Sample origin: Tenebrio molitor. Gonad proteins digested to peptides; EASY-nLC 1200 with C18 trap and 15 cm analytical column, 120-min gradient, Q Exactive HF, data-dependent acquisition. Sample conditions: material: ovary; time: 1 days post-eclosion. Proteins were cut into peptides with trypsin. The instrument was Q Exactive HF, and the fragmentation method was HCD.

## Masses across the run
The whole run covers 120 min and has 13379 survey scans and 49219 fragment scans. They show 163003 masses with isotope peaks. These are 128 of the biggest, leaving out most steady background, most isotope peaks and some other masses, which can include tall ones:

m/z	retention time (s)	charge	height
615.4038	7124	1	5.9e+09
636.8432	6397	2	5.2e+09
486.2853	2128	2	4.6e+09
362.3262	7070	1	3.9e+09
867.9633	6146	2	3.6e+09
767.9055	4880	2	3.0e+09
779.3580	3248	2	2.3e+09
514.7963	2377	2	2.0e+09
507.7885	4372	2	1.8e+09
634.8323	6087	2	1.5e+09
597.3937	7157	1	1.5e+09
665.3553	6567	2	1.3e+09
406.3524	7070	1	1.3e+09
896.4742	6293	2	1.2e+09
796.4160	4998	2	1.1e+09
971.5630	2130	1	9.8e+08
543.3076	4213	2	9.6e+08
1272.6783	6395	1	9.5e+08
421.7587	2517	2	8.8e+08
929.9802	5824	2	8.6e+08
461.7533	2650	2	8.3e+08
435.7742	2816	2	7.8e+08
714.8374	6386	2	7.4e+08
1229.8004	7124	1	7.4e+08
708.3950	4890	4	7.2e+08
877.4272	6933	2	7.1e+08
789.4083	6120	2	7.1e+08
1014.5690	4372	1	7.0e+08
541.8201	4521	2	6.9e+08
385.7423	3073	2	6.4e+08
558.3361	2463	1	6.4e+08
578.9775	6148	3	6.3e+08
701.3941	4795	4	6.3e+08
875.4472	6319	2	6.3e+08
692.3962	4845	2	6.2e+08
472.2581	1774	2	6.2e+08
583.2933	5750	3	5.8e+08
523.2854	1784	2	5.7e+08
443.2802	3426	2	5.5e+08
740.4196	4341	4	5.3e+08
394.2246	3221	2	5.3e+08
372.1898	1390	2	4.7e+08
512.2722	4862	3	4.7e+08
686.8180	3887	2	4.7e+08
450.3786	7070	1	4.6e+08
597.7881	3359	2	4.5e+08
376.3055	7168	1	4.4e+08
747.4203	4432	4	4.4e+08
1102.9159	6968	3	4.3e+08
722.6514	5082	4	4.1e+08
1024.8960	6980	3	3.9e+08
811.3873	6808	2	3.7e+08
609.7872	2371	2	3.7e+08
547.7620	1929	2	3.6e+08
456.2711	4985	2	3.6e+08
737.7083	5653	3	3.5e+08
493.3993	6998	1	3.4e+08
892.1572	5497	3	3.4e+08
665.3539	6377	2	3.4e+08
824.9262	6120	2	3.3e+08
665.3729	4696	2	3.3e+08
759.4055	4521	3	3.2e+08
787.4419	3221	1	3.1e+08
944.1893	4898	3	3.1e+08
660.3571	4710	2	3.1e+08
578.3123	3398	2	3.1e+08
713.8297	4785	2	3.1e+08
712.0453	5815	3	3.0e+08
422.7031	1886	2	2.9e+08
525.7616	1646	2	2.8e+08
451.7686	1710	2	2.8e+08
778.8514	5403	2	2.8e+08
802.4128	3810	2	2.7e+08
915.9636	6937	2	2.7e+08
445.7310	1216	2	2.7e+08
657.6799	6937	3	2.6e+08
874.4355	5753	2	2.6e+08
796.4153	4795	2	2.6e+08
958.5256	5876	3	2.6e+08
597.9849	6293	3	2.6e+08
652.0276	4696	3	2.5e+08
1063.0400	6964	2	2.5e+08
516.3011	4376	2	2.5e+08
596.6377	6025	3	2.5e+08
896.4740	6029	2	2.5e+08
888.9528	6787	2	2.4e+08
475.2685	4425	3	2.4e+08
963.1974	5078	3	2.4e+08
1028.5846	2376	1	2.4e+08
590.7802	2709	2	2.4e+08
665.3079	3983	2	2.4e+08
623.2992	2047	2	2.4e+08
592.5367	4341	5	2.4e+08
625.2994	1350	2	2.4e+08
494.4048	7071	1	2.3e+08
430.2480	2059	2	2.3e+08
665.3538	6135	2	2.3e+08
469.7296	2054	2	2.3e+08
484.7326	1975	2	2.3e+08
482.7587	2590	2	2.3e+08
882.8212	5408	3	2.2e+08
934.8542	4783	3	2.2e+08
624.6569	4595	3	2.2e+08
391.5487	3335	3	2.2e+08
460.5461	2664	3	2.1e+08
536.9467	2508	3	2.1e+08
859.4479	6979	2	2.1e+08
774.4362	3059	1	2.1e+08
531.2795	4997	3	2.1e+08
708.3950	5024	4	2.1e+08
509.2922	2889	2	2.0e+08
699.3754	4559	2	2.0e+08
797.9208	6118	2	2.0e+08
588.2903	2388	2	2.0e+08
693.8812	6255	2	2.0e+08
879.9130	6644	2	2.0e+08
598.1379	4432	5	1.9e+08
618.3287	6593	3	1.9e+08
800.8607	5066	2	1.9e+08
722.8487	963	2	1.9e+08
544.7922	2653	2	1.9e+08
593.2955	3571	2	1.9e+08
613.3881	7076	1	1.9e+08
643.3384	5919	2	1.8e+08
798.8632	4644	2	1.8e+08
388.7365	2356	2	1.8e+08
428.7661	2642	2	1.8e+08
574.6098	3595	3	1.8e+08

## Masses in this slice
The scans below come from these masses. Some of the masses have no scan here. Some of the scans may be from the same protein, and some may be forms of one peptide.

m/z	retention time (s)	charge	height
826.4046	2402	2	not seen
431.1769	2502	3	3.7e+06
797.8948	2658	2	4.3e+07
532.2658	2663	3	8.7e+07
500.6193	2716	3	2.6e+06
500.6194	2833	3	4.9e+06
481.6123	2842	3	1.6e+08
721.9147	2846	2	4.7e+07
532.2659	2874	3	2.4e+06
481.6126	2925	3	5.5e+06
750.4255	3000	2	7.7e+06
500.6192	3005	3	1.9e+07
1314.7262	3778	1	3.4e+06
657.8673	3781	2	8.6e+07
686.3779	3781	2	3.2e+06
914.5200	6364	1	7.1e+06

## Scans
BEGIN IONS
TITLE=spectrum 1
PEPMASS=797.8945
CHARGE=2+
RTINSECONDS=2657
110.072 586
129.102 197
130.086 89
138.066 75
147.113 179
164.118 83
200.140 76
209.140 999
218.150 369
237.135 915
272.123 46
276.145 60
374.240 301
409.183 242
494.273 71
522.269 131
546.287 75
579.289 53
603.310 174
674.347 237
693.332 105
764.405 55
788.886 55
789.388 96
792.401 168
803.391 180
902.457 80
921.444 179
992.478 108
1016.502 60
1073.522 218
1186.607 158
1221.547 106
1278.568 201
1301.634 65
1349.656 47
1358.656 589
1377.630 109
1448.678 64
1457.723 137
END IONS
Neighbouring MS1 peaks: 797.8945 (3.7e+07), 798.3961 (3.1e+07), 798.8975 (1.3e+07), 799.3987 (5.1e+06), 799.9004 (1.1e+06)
Top candidate: HVGDLGNVEAGGDGVAK
Posterior probability: 0.99
Fragment annotation:
| m/z | ion |
|---|---|
| 209.14 | a2 |
| 237.14 | b2 |
| 1358.66 | y15 |
| 110.07 | immonium H |
| 218.15 | y2 |
| 374.24 | y4 |
| 409.18 | b4 |
| 674.35 | y8 |
| 1073.52 | y12 |
| 1278.57 | b14 |
| 129.10 | y1-H2O |
| 803.39 | y9 |
| 147.11 | y1 |
| 921.44 | b9 |
| 603.31 | y7 |
| 792.40 | b8 |
| 1186.61 | y13 |
| 1457.72 | y16 |
| 522.27 | b5 |
| 1377.63 | b15 |
| 992.48 | b10 |
| 1221.55 | b13 |
| 693.33 | b7 |
| 789.39 | precursor-NH3++ |
| 130.09 | y1-NH3 |
| 902.46 | y10 |
| 200.14 | y2-H2O |
| 546.29 | y6 |
| 494.27 | a5 |
| 1301.63 | y14 |
| 1448.68 | b16 |
| 276.15 | b3-H2O |
| 1016.50 | y11 |
| 764.41 | a8 |
| 788.89 | precursor-H2O++ |
| 579.29 | b6 |
| 272.12 | int(VGD) |

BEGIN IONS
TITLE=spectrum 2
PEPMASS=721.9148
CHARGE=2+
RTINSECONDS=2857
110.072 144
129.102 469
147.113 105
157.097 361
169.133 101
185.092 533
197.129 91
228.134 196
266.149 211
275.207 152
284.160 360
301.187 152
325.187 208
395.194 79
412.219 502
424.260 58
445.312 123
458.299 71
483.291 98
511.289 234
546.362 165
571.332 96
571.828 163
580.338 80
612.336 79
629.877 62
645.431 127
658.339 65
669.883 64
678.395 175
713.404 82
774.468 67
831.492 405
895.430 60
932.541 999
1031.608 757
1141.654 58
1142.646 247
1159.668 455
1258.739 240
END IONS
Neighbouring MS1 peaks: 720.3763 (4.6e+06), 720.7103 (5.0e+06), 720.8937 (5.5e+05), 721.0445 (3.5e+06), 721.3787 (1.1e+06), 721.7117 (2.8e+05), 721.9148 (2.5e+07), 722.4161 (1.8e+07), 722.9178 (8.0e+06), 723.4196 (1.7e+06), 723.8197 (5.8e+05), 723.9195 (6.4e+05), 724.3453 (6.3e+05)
Top candidate: SPVQVTGEVTGLKK
Posterior probability: 0.99
Fragment annotation:
| m/z | ion |
|---|---|
| 932.54 | y9 |
| 1031.61 | y10 |
| 185.09 | b2 |
| 412.22 | b4 |
| 129.10 | y1-H2O |
| 1159.67 | y11 |
| 831.49 | y8 |
| 157.10 | a2 |
| 284.16 | b3 |
| 1142.65 | y11-NH3 |
| 1258.74 | y12 |
| 511.29 | b5 |
| 266.15 | b3-H2O |
| 325.19 | int(PVQ) |
| 228.13 | int(VQ) |
| 678.40 | y13++ |
| 546.36 | y5 |
| 571.83 | y11-NH3++ |
| 275.21 | y2 |
| 645.43 | y6 |
| 445.31 | y4 |
| 147.11 | y1 |
| 169.13 | int(PV-CO) |
| 483.29 | a5 |
| 571.33 | y11-H2O++ |
| 197.13 | int(PV) |
| 713.40 | precursor-NH3++ |
| 580.34 | y11++ |
| 612.34 | b6 |
| 395.19 | b4-NH3 |
| 774.47 | y7 |
| 669.88 | y13-NH3++ |
| 629.88 | y12++ |
| 1141.65 | y11-H2O |

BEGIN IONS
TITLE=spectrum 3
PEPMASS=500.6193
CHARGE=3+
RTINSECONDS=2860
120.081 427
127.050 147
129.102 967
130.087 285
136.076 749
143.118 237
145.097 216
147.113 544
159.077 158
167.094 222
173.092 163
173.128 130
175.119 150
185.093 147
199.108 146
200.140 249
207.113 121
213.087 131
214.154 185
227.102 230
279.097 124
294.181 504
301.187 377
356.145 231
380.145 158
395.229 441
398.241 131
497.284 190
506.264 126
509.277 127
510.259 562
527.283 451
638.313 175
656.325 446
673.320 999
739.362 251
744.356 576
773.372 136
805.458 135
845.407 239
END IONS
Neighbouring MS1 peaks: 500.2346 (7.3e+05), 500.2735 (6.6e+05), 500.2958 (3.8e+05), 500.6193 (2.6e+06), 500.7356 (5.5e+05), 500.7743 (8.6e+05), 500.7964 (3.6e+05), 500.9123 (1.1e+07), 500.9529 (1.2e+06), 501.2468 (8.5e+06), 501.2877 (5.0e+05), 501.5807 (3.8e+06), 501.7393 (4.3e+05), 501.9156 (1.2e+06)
Top candidate: SPVQVTGE[Carbamidomethyl]VTGLKK
Posterior probability: 0.15
Close rivals: [Carbamidomethyl]-SPVQVTGEVTGLKK [0.15]; other [0.70]
Fragment annotation for the first candidate:
| m/z | ion |
|---|---|
| 129.10 | y1-H2O |
| 147.11 | y1 |
| 130.09 | y1-NH3 |
| 185.09 | b2 |

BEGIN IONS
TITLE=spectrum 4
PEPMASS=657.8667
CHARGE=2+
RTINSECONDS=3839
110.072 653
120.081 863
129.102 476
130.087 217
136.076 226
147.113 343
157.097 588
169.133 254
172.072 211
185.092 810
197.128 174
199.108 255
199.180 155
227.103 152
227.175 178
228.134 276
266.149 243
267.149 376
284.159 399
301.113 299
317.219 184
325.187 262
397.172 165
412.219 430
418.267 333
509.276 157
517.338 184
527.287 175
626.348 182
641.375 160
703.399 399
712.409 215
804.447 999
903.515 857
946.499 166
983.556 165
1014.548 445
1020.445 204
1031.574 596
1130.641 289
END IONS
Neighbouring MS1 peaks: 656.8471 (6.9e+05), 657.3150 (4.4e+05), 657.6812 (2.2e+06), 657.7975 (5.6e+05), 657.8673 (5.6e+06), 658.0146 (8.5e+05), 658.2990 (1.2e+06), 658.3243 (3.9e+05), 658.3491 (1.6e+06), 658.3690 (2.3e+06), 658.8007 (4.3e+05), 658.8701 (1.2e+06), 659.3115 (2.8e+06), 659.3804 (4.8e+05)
Relative to scan 2, this peptide measures about 128.10 Da lighter. Recurring here: that scan's b2, b3, b4 and y1. Shifted by that mass: scan 2's y4 to 317.22 (y3 here), y5 to 418.27 (y4 here), y6 to 517.34 (y5 here), y8 to 703.40 (y7 here), y9 to 804.45 (y8 here).
Top candidate: SPVQVTGEVTGLK
Posterior probability: 0.99
Fragment annotation:
| m/z | ion |
|---|---|
| 804.45 | y8 |
| 903.52 | y9 |
| 185.09 | b2 |
| 1031.57 | y10 |
| 157.10 | a2 |
| 129.10 | y1-H2O |
| 1014.55 | y10-NH3 |
| 412.22 | b4 |
| 703.40 | y7 |
| 284.16 | b3 |
| 147.11 | y1 |
| 418.27 | y4 |
| 1130.64 | y11 |
| 228.13 | int(VQ) |
| 325.19 | int(PVQ) |
| 169.13 | int(PV-CO) |
| 266.15 | b3-H2O |
| 130.09 | y1-NH3 |
| 317.22 | y3 |
| 517.34 | y5 |
| 197.13 | int(PV) |

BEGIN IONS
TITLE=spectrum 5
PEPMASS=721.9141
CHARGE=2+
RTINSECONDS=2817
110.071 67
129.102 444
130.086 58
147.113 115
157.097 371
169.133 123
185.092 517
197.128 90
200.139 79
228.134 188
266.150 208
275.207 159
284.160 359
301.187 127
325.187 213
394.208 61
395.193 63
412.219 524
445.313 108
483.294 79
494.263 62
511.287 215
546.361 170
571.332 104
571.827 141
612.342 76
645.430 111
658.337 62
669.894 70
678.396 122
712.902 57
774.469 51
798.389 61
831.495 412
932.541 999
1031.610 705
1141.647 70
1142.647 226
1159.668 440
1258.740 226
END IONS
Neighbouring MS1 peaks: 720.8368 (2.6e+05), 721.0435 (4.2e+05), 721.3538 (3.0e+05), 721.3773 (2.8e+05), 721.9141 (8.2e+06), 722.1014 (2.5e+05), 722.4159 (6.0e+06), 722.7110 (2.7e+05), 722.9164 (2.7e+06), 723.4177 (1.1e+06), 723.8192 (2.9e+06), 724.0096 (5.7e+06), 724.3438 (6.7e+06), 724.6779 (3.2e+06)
The same precursor as scan 2. The peaks in common include scan 2's y6, y7, y8, y9, y10, y11, y12 and y13++.
Top candidate: SPVQVTGEVTGLKK
Posterior probability: 0.99
Fragment annotation:
| m/z | ion |
|---|---|
| 932.54 | y9 |
| 1031.61 | y10 |
| 412.22 | b4 |
| 185.09 | b2 |
| 129.10 | y1-H2O |
| 1159.67 | y11 |
| 831.50 | y8 |
| 157.10 | a2 |
| 284.16 | b3 |
| 1142.65 | y11-NH3 |
| 1258.74 | y12 |
| 511.29 | b5 |
| 325.19 | int(PVQ) |
| 266.15 | b3-H2O |
| 228.13 | int(VQ) |
| 546.36 | y5 |
| 275.21 | y2 |
| 571.83 | y11-NH3++ |
| 169.13 | int(PV-CO) |
| 678.40 | y13++ |
| 147.11 | y1 |
| 645.43 | y6 |
| 445.31 | y4 |
| 571.33 | y11-H2O++ |
| 197.13 | int(PV) |
| 483.29 | a5 |
| 200.14 | int(VQ-CO) |
| 395.19 | b4-NH3 |
| 494.26 | b5-NH3 |
| 394.21 | b4-H2O |
| 130.09 | y1-NH3 |
| 712.90 | precursor-H2O++ |
| 774.47 | y7 |

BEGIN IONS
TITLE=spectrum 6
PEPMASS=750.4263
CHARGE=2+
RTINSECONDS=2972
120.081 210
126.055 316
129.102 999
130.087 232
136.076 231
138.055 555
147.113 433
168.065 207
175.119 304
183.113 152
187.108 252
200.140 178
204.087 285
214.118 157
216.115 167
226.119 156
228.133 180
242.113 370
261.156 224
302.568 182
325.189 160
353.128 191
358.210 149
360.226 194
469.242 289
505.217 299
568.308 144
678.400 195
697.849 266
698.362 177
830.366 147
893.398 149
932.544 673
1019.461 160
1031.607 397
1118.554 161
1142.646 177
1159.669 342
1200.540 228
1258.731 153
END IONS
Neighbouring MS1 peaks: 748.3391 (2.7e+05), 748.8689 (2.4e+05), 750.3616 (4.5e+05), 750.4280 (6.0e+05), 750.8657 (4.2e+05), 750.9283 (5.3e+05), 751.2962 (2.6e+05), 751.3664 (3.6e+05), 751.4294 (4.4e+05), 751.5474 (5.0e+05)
Top candidate: [Carbamidomethyl]-SPVQVTGEVTGLKK
Posterior probability: 0.30
Close rivals: other [0.70]
Fragment annotation:
| m/z | ion |
|---|---|
| 129.10 | y1-H2O |
| 932.54 | y9 |
| 147.11 | y1 |
| 1031.61 | y10 |
| 242.11 | b2 |
| 1159.67 | y11 |
| 469.24 | b4 |
| 130.09 | y1-NH3 |
| 678.40 | y13++ |
| 1142.65 | y11-NH3 |
| 325.19 | int(PVQ) |
| 214.12 | a2 |
| 1258.73 | y12 |
| 568.31 | b5 |

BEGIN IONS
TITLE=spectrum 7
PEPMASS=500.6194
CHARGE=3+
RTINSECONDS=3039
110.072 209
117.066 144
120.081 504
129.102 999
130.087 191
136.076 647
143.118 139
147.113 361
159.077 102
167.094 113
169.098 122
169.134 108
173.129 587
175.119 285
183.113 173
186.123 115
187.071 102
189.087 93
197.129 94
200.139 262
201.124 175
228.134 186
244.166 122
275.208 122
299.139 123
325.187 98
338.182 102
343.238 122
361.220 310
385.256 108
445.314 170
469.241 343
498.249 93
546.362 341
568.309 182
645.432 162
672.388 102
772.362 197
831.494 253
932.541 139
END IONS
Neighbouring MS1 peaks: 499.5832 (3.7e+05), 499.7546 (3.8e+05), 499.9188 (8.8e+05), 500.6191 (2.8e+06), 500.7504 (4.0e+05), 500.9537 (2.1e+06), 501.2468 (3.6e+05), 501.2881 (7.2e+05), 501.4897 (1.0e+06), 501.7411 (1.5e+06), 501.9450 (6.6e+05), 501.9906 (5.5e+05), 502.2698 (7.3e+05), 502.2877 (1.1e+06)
Against scan 2, the neutral mass is about 57.02 Da heavier. The peaks in common include that scan's y1, y2, y4, y5, y6, y8 and y9. Shifted by that mass: scan 2's b4 to 469.24, b5 to 568.31.
Top candidate: [Carbamidomethyl]-SPVQVTGEVTGLKK
Posterior probability: 0.75
Close rivals: other [0.25]
Fragment annotation:
| m/z | ion |
|---|---|
| 129.10 | y1-H2O |
| 147.11 | y1 |
| 469.24 | b4 |
| 546.36 | y5 |
| 831.49 | y8 |
| 130.09 | y1-NH3 |
| 568.31 | b5 |
| 445.31 | y4 |
| 645.43 | y6 |
| 117.07 | a1 |
| 932.54 | y9 |
| 275.21 | y2 |
| 325.19 | int(PVQ) |

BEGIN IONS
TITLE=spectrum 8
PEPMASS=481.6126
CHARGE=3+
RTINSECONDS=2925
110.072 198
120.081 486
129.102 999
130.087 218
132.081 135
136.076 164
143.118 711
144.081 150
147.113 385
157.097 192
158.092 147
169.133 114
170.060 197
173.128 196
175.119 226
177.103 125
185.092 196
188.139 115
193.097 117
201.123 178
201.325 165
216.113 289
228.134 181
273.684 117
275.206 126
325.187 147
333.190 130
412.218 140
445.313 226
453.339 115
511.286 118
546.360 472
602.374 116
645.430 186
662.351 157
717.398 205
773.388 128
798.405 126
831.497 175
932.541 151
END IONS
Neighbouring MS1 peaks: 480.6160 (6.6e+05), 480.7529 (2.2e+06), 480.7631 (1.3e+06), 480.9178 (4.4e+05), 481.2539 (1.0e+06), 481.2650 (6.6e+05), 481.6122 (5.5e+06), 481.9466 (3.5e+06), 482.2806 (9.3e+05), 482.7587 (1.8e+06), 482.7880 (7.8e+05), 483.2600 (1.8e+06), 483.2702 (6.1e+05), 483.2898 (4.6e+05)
Same neutral mass as scan 2, at another charge. Recurring here: that scan's b5, y1, y2, y4, y5, y6, y8 and y9.
Top candidate: SPVQVTGEVTGLKK
Posterior probability: 0.99
Fragment annotation:
| m/z | ion |
|---|---|
| 129.10 | y1-H2O |
| 546.36 | y5 |
| 147.11 | y1 |
| 445.31 | y4 |
| 130.09 | y1-NH3 |
| 185.09 | b2 |
| 157.10 | a2 |
| 645.43 | y6 |
| 831.50 | y8 |
| 932.54 | y9 |
| 325.19 | int(PVQ) |
| 412.22 | b4 |
| 798.41 | b8 |
| 275.21 | y2 |
| 511.29 | b5 |
| 273.68 | y5++ |

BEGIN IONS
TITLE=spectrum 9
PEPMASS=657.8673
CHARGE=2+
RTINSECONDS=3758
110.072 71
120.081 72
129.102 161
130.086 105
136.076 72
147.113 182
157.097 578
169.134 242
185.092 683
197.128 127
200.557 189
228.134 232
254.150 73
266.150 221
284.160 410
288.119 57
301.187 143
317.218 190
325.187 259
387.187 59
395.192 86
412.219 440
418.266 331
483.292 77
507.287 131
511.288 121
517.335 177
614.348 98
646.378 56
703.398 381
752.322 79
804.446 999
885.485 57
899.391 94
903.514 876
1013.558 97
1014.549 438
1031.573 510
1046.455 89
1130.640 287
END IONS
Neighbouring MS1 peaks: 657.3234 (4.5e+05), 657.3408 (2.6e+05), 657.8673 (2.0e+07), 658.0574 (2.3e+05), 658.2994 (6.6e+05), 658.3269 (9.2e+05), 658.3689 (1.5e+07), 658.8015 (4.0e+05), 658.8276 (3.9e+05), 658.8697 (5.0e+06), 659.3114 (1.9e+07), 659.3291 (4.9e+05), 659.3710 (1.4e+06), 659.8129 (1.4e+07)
Same precursor as scan 4. The peaks in common include that scan's y3, y4, y5, y7, y8, y9, y10 and y11.
Top candidate: SPVQVTGEVTGLK
Posterior probability: 0.99
Fragment annotation:
| m/z | ion |
|---|---|
| 804.45 | y8 |
| 903.51 | y9 |
| 185.09 | b2 |
| 157.10 | a2 |
| 1031.57 | y10 |
| 412.22 | b4 |
| 1014.55 | y10-NH3 |
| 284.16 | b3 |
| 703.40 | y7 |
| 418.27 | y4 |
| 1130.64 | y11 |
| 325.19 | int(PVQ) |
| 169.13 | int(PV-CO) |
| 228.13 | int(VQ) |
| 266.15 | b3-H2O |
| 317.22 | y3 |
| 147.11 | y1 |
| 517.34 | y5 |
| 129.10 | y1-H2O |
| 507.29 | y10-H2O++ |
| 197.13 | int(PV) |
| 511.29 | b5 |
| 130.09 | y1-NH3 |
| 614.35 | y12++ |
| 1013.56 | y10-H2O |
| 395.19 | b4-NH3 |
| 483.29 | a5 |
| 387.19 | int(VTGE) |
| 288.12 | int(TGE) |
| 646.38 | y6 |

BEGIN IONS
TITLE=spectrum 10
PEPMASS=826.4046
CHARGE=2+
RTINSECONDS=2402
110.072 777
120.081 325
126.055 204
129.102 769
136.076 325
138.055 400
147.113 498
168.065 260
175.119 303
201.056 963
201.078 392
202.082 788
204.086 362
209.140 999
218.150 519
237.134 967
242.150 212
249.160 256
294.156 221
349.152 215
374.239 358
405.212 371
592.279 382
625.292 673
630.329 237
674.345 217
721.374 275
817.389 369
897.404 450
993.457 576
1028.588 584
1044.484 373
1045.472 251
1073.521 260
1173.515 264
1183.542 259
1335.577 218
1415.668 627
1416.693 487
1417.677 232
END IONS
Relative to scan 1, the neutral mass is about 57.02 Da heavier. Recurring here: scan 1's b2, y1, y2, y4, y8 and y12. Shifted by that mass: scan 1's y15 to 1415.67.
Top candidate: HVGD[Carbamidomethyl]LGNVEAGGDGVAK
Posterior probability: 0.60
Close rivals: HVGDLGNVE[Carbamidomethyl]AGGDGVAK [0.10]; other [0.30]
Fragment annotation for the first candidate:
| m/z | ion |
|---|---|
| 209.14 | a2 |
| 237.13 | b2 |
| 110.07 | immonium H |
| 129.10 | y1-H2O |
| 1415.67 | y15 |
| 218.15 | y2 |
| 147.11 | y1 |
| 374.24 | y4 |
| 1073.52 | y12 |
| 294.16 | b3 |
| 674.35 | y8 |

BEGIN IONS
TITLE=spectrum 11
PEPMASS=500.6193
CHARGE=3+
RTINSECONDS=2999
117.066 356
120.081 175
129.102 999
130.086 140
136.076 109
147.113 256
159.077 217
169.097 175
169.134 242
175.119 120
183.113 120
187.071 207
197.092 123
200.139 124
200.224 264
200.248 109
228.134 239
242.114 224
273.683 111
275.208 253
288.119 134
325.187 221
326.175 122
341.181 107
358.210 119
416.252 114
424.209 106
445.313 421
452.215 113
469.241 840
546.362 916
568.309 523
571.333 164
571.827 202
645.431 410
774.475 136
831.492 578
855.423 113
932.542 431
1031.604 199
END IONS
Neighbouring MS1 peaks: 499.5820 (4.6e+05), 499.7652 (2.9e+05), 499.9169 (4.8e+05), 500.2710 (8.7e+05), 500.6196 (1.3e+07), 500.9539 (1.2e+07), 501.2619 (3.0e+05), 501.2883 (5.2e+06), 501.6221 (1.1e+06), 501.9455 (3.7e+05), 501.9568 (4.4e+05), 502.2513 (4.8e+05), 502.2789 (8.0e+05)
Against scan 8, the neutral mass is about 57.02 Da heavier. The peaks in common include scan 8's y1, y2, y4, y5, y5++, y6, y8 and y9. Moved by the same mass: that scan's b2 to 242.11, b4 to 469.24, b5 to 568.31, b8 to 855.42.
Top candidate: [Carbamidomethyl]-SPVQVTGEVTGLKK
Posterior probability: 0.75
Close rivals: other [0.25]
Fragment annotation:
| m/z | ion |
|---|---|
| 129.10 | y1-H2O |
| 546.36 | y5 |
| 469.24 | b4 |
| 831.49 | y8 |
| 568.31 | b5 |
| 932.54 | y9 |
| 445.31 | y4 |
| 645.43 | y6 |
| 117.07 | a1 |
| 147.11 | y1 |
| 275.21 | y2 |
| 228.13 | int(VQ) |
| 242.11 | b2 |
| 325.19 | int(PVQ) |
| 159.08 | int(TG) |
| 187.07 | int(GE) |
| 571.83 | y11-NH3++ |
| 1031.60 | y10 |
| 571.33 | y11-H2O++ |
| 130.09 | y1-NH3 |
| 774.48 | y7 |
| 288.12 | int(TGE) |
| 200.14 | int(VQ-CO) |
| 416.25 | y8++ |
| 855.42 | b8 |
| 452.22 | b4-NH3 |
| 273.68 | y5++ |
| 341.18 | b3 |

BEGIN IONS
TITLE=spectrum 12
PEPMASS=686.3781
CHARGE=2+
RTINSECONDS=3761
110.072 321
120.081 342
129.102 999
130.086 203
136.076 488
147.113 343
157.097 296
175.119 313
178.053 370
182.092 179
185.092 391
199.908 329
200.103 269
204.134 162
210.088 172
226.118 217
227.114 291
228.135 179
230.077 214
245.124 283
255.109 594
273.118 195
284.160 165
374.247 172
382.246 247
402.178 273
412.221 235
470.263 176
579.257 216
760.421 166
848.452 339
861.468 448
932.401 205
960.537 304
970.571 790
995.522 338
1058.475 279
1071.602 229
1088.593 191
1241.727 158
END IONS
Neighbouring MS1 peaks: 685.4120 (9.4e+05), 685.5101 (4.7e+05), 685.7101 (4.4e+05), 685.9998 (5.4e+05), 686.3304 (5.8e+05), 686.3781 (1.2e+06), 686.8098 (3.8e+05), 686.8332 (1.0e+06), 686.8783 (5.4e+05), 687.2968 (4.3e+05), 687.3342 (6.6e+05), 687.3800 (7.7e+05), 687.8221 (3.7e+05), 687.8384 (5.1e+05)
Compared with scan 9, the neutral mass is about 57.02 Da heavier. The peaks in common include scan 9's b2, b3, b4 and y1. Shifted by that mass: that scan's y7 to 760.42, y8 to 861.47, y9 to 960.54, y10 to 1088.59.
Top candidate: SPVQVTGE[Carbamidomethyl]VTGLK
Posterior probability: 0.60
Close rivals: other [0.40]
Fragment annotation:
| m/z | ion |
|---|---|
| 129.10 | y1-H2O |
| 861.47 | y8 |
| 185.09 | b2 |
| 147.11 | y1 |
| 960.54 | y9 |
| 157.10 | a2 |
| 412.22 | b4 |
| 130.09 | y1-NH3 |
| 1088.59 | y10 |
| 760.42 | y7 |
| 284.16 | b3 |

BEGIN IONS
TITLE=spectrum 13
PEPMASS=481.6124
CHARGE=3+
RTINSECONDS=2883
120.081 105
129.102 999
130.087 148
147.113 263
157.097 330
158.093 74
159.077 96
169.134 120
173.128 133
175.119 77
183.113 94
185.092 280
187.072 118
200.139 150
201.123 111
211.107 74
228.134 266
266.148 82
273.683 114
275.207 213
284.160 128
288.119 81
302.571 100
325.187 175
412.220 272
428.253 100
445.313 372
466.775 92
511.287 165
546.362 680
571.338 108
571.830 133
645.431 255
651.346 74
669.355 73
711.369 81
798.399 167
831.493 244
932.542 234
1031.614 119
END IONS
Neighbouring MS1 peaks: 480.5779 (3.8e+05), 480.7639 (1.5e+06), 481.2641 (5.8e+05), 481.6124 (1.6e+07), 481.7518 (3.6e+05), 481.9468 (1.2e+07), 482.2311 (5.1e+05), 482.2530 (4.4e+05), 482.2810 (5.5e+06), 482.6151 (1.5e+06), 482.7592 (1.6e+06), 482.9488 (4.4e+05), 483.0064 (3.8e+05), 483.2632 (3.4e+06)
The same neutral mass as scan 2, in a different charge state and at about the same time. Recurring here: scan 2's y1, y2, y4, y5, y6, y8, y9 and y10.
Top candidate: SPVQVTGEVTGLKK
Posterior probability: 0.98
Fragment annotation:
| m/z | ion |
|---|---|
| 129.10 | y1-H2O |
| 546.36 | y5 |
| 445.31 | y4 |
| 157.10 | a2 |
| 185.09 | b2 |
| 412.22 | b4 |
| 228.13 | int(VQ) |
| 147.11 | y1 |
| 645.43 | y6 |
| 831.49 | y8 |
| 932.54 | y9 |
| 275.21 | y2 |
| 325.19 | int(PVQ) |
| 798.40 | b8 |
| 511.29 | b5 |
| 200.14 | int(VQ-CO) |
| 130.09 | y1-NH3 |
| 571.83 | y11-NH3++ |
| 173.13 | int(VT-CO) |
| 284.16 | b3 |
| 1031.61 | y10 |
| 187.07 | int(GE) |
| 273.68 | y5++ |
| 201.12 | int(VT) |
| 571.34 | y11-H2O++ |
| 428.25 | int(VQVT) |
| 159.08 | int(TG) |
| 183.11 | int(VT-H2O) |
| 466.78 | y9++ |
| 266.15 | b3-H2O |
| 288.12 | int(TGE) |
| 651.35 | b7-H2O |
| 669.36 | b7 |

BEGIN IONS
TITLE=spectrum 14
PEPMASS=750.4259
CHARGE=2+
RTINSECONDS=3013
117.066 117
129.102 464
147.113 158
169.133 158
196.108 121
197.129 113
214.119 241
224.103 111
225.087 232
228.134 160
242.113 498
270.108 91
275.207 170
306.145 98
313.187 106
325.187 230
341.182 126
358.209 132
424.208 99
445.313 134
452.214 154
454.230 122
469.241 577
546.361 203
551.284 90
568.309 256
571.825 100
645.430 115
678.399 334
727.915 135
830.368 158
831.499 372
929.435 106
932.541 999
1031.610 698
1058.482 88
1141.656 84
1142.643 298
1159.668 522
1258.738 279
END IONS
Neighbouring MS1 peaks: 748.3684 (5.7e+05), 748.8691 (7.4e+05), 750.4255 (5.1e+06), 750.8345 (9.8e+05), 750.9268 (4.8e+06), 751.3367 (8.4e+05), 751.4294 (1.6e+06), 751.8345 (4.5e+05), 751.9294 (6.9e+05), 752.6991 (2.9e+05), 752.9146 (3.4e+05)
Relative to scan 8, the neutral mass is about 57.02 Da heavier. The peaks in common include scan 8's y1, y2, y4, y5, y6, y8 and y9. Moved by the same mass: scan 8's b2 to 242.11, b4 to 469.24, b5 to 568.31.
Top candidate: [Carbamidomethyl]-SPVQVTGEVTGLKK
Posterior probability: 0.80
Close rivals: other [0.20]
Fragment annotation:
| m/z | ion |
|---|---|
| 932.54 | y9 |
| 1031.61 | y10 |
| 469.24 | b4 |
| 1159.67 | y11 |
| 242.11 | b2 |
| 129.10 | y1-H2O |
| 831.50 | y8 |
| 678.40 | y13++ |
| 1142.64 | y11-NH3 |
| 1258.74 | y12 |
| 568.31 | b5 |
| 214.12 | a2 |
| 325.19 | int(PVQ) |
| 546.36 | y5 |
| 275.21 | y2 |
| 228.13 | int(VQ) |
| 169.13 | int(PV-CO) |
| 147.11 | y1 |
| 452.21 | b4-NH3 |
| 445.31 | y4 |
| 341.18 | b3 |
| 117.07 | a1 |
| 645.43 | y6 |
| 197.13 | int(PV) |
| 224.10 | b2-H2O |
| 313.19 | a3 |
| 571.83 | y11-NH3++ |
| 551.28 | b5-NH3 |
| 1141.66 | y11-H2O |

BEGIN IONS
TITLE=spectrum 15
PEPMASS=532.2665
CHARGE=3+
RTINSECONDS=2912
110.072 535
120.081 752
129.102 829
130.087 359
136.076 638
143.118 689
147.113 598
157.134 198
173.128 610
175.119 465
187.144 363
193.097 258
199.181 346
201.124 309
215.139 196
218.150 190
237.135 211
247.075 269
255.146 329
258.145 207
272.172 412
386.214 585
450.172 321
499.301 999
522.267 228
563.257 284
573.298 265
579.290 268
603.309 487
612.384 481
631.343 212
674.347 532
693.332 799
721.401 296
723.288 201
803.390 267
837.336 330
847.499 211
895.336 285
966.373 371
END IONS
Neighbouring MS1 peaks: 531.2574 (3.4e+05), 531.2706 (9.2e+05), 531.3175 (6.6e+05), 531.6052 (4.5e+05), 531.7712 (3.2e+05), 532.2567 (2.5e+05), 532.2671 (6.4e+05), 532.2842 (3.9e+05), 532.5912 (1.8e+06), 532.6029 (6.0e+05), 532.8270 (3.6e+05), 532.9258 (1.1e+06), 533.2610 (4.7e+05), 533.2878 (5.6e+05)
Same neutral mass as scan 1, at another charge, but 4 min later. The peaks in common include that scan's b5, b6, b7, y1, y2, y7, y8 and y9.
Top candidate: HVGDLGNVEAGGDGVAK
Posterior probability: 0.99
Fragment annotation:
| m/z | ion |
|---|---|
| 129.10 | y1-H2O |
| 693.33 | b7 |
| 147.11 | y1 |
| 110.07 | immonium H |
| 674.35 | y8 |
| 603.31 | y7 |
| 130.09 | y1-NH3 |
| 201.12 | y2-NH3 |
| 579.29 | b6 |
| 803.39 | y9 |
| 522.27 | b5 |
| 237.14 | b2 |
| 218.15 | y2 |

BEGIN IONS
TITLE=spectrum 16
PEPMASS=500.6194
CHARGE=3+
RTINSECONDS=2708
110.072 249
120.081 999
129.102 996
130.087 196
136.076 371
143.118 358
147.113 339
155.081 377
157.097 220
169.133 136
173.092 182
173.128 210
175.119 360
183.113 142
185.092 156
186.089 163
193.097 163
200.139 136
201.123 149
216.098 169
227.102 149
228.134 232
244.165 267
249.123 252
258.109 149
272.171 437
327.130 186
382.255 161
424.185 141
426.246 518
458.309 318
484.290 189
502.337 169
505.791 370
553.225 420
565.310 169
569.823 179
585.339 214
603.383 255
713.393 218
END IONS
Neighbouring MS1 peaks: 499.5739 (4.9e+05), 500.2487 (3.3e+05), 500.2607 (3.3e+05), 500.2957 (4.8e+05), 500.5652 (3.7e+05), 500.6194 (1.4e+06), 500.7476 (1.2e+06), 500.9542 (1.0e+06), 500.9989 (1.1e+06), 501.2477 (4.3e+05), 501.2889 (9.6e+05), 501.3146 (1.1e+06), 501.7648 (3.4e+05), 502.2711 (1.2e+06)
Top candidate: SPVQVTGEVTGLK[Carbamidomethyl]K
Posterior probability: 0.40
Close rivals: other [0.60]
Fragment annotation:
| m/z | ion |
|---|---|
| 129.10 | y1-H2O |
| 147.11 | y1 |
| 603.38 | y5 |
| 157.10 | a2 |
| 130.09 | y1-NH3 |
| 502.34 | y4 |
| 185.09 | b2 |

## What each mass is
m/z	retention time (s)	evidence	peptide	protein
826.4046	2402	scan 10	HVGD[Carbamidomethyl]LGNVEAGGDGVAK (uncertain)	Superoxide dismutase [Cu-Zn] (A0A076G467), if the peptide is right
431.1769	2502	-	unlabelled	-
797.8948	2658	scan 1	HVGDLGNVEAGGDGVAK	Superoxide dismutase [Cu-Zn] (A0A076G467)
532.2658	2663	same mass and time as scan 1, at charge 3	HVGDLGNVEAGGDGVAK	Superoxide dismutase [Cu-Zn] (A0A076G467)
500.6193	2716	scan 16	SPVQVTGEVTGLK[Carbamidomethyl]K (only a guess)	Superoxide dismutase [Cu-Zn] (A0A076G467), if the peptide is right
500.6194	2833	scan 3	SPVQVTGE[Carbamidomethyl]VTGLKK (only a guess)	Superoxide dismutase [Cu-Zn] (A0A076G467), if the peptide is right
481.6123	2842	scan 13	SPVQVTGEVTGLKK	Superoxide dismutase [Cu-Zn] (A0A076G467)
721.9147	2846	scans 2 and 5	SPVQVTGEVTGLKK	Superoxide dismutase [Cu-Zn] (A0A076G467)
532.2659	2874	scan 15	HVGDLGNVEAGGDGVAK	Superoxide dismutase [Cu-Zn] (A0A076G467)
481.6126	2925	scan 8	SPVQVTGEVTGLKK	Superoxide dismutase [Cu-Zn] (A0A076G467)
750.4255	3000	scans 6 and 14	[Carbamidomethyl]-SPVQVTGEVTGLKK (uncertain)	Superoxide dismutase [Cu-Zn] (A0A076G467), if the peptide is right
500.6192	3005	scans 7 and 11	[Carbamidomethyl]-SPVQVTGEVTGLKK (uncertain)	Superoxide dismutase [Cu-Zn] (A0A076G467), if the peptide is right
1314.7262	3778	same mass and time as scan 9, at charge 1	SPVQVTGEVTGLK	Superoxide dismutase [Cu-Zn] (A0A076G467)
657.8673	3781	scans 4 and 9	SPVQVTGEVTGLK	Superoxide dismutase [Cu-Zn] (A0A076G467)
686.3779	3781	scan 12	SPVQVTGE[Carbamidomethyl]VTGLK (uncertain)	Superoxide dismutase [Cu-Zn] (A0A076G467), if the peptide is right
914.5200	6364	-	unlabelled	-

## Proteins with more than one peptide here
- Scans 1, 2, 4, 5, 8, 9, 13 and 15: 3 peptides of Superoxide dismutase [Cu-Zn] (A0A076G467). These scans cover residues 26-39 and 79-95 of its 153 residues. Scans 3, 6, 7, 10, 11, 12, 14 and 16 may belong here too.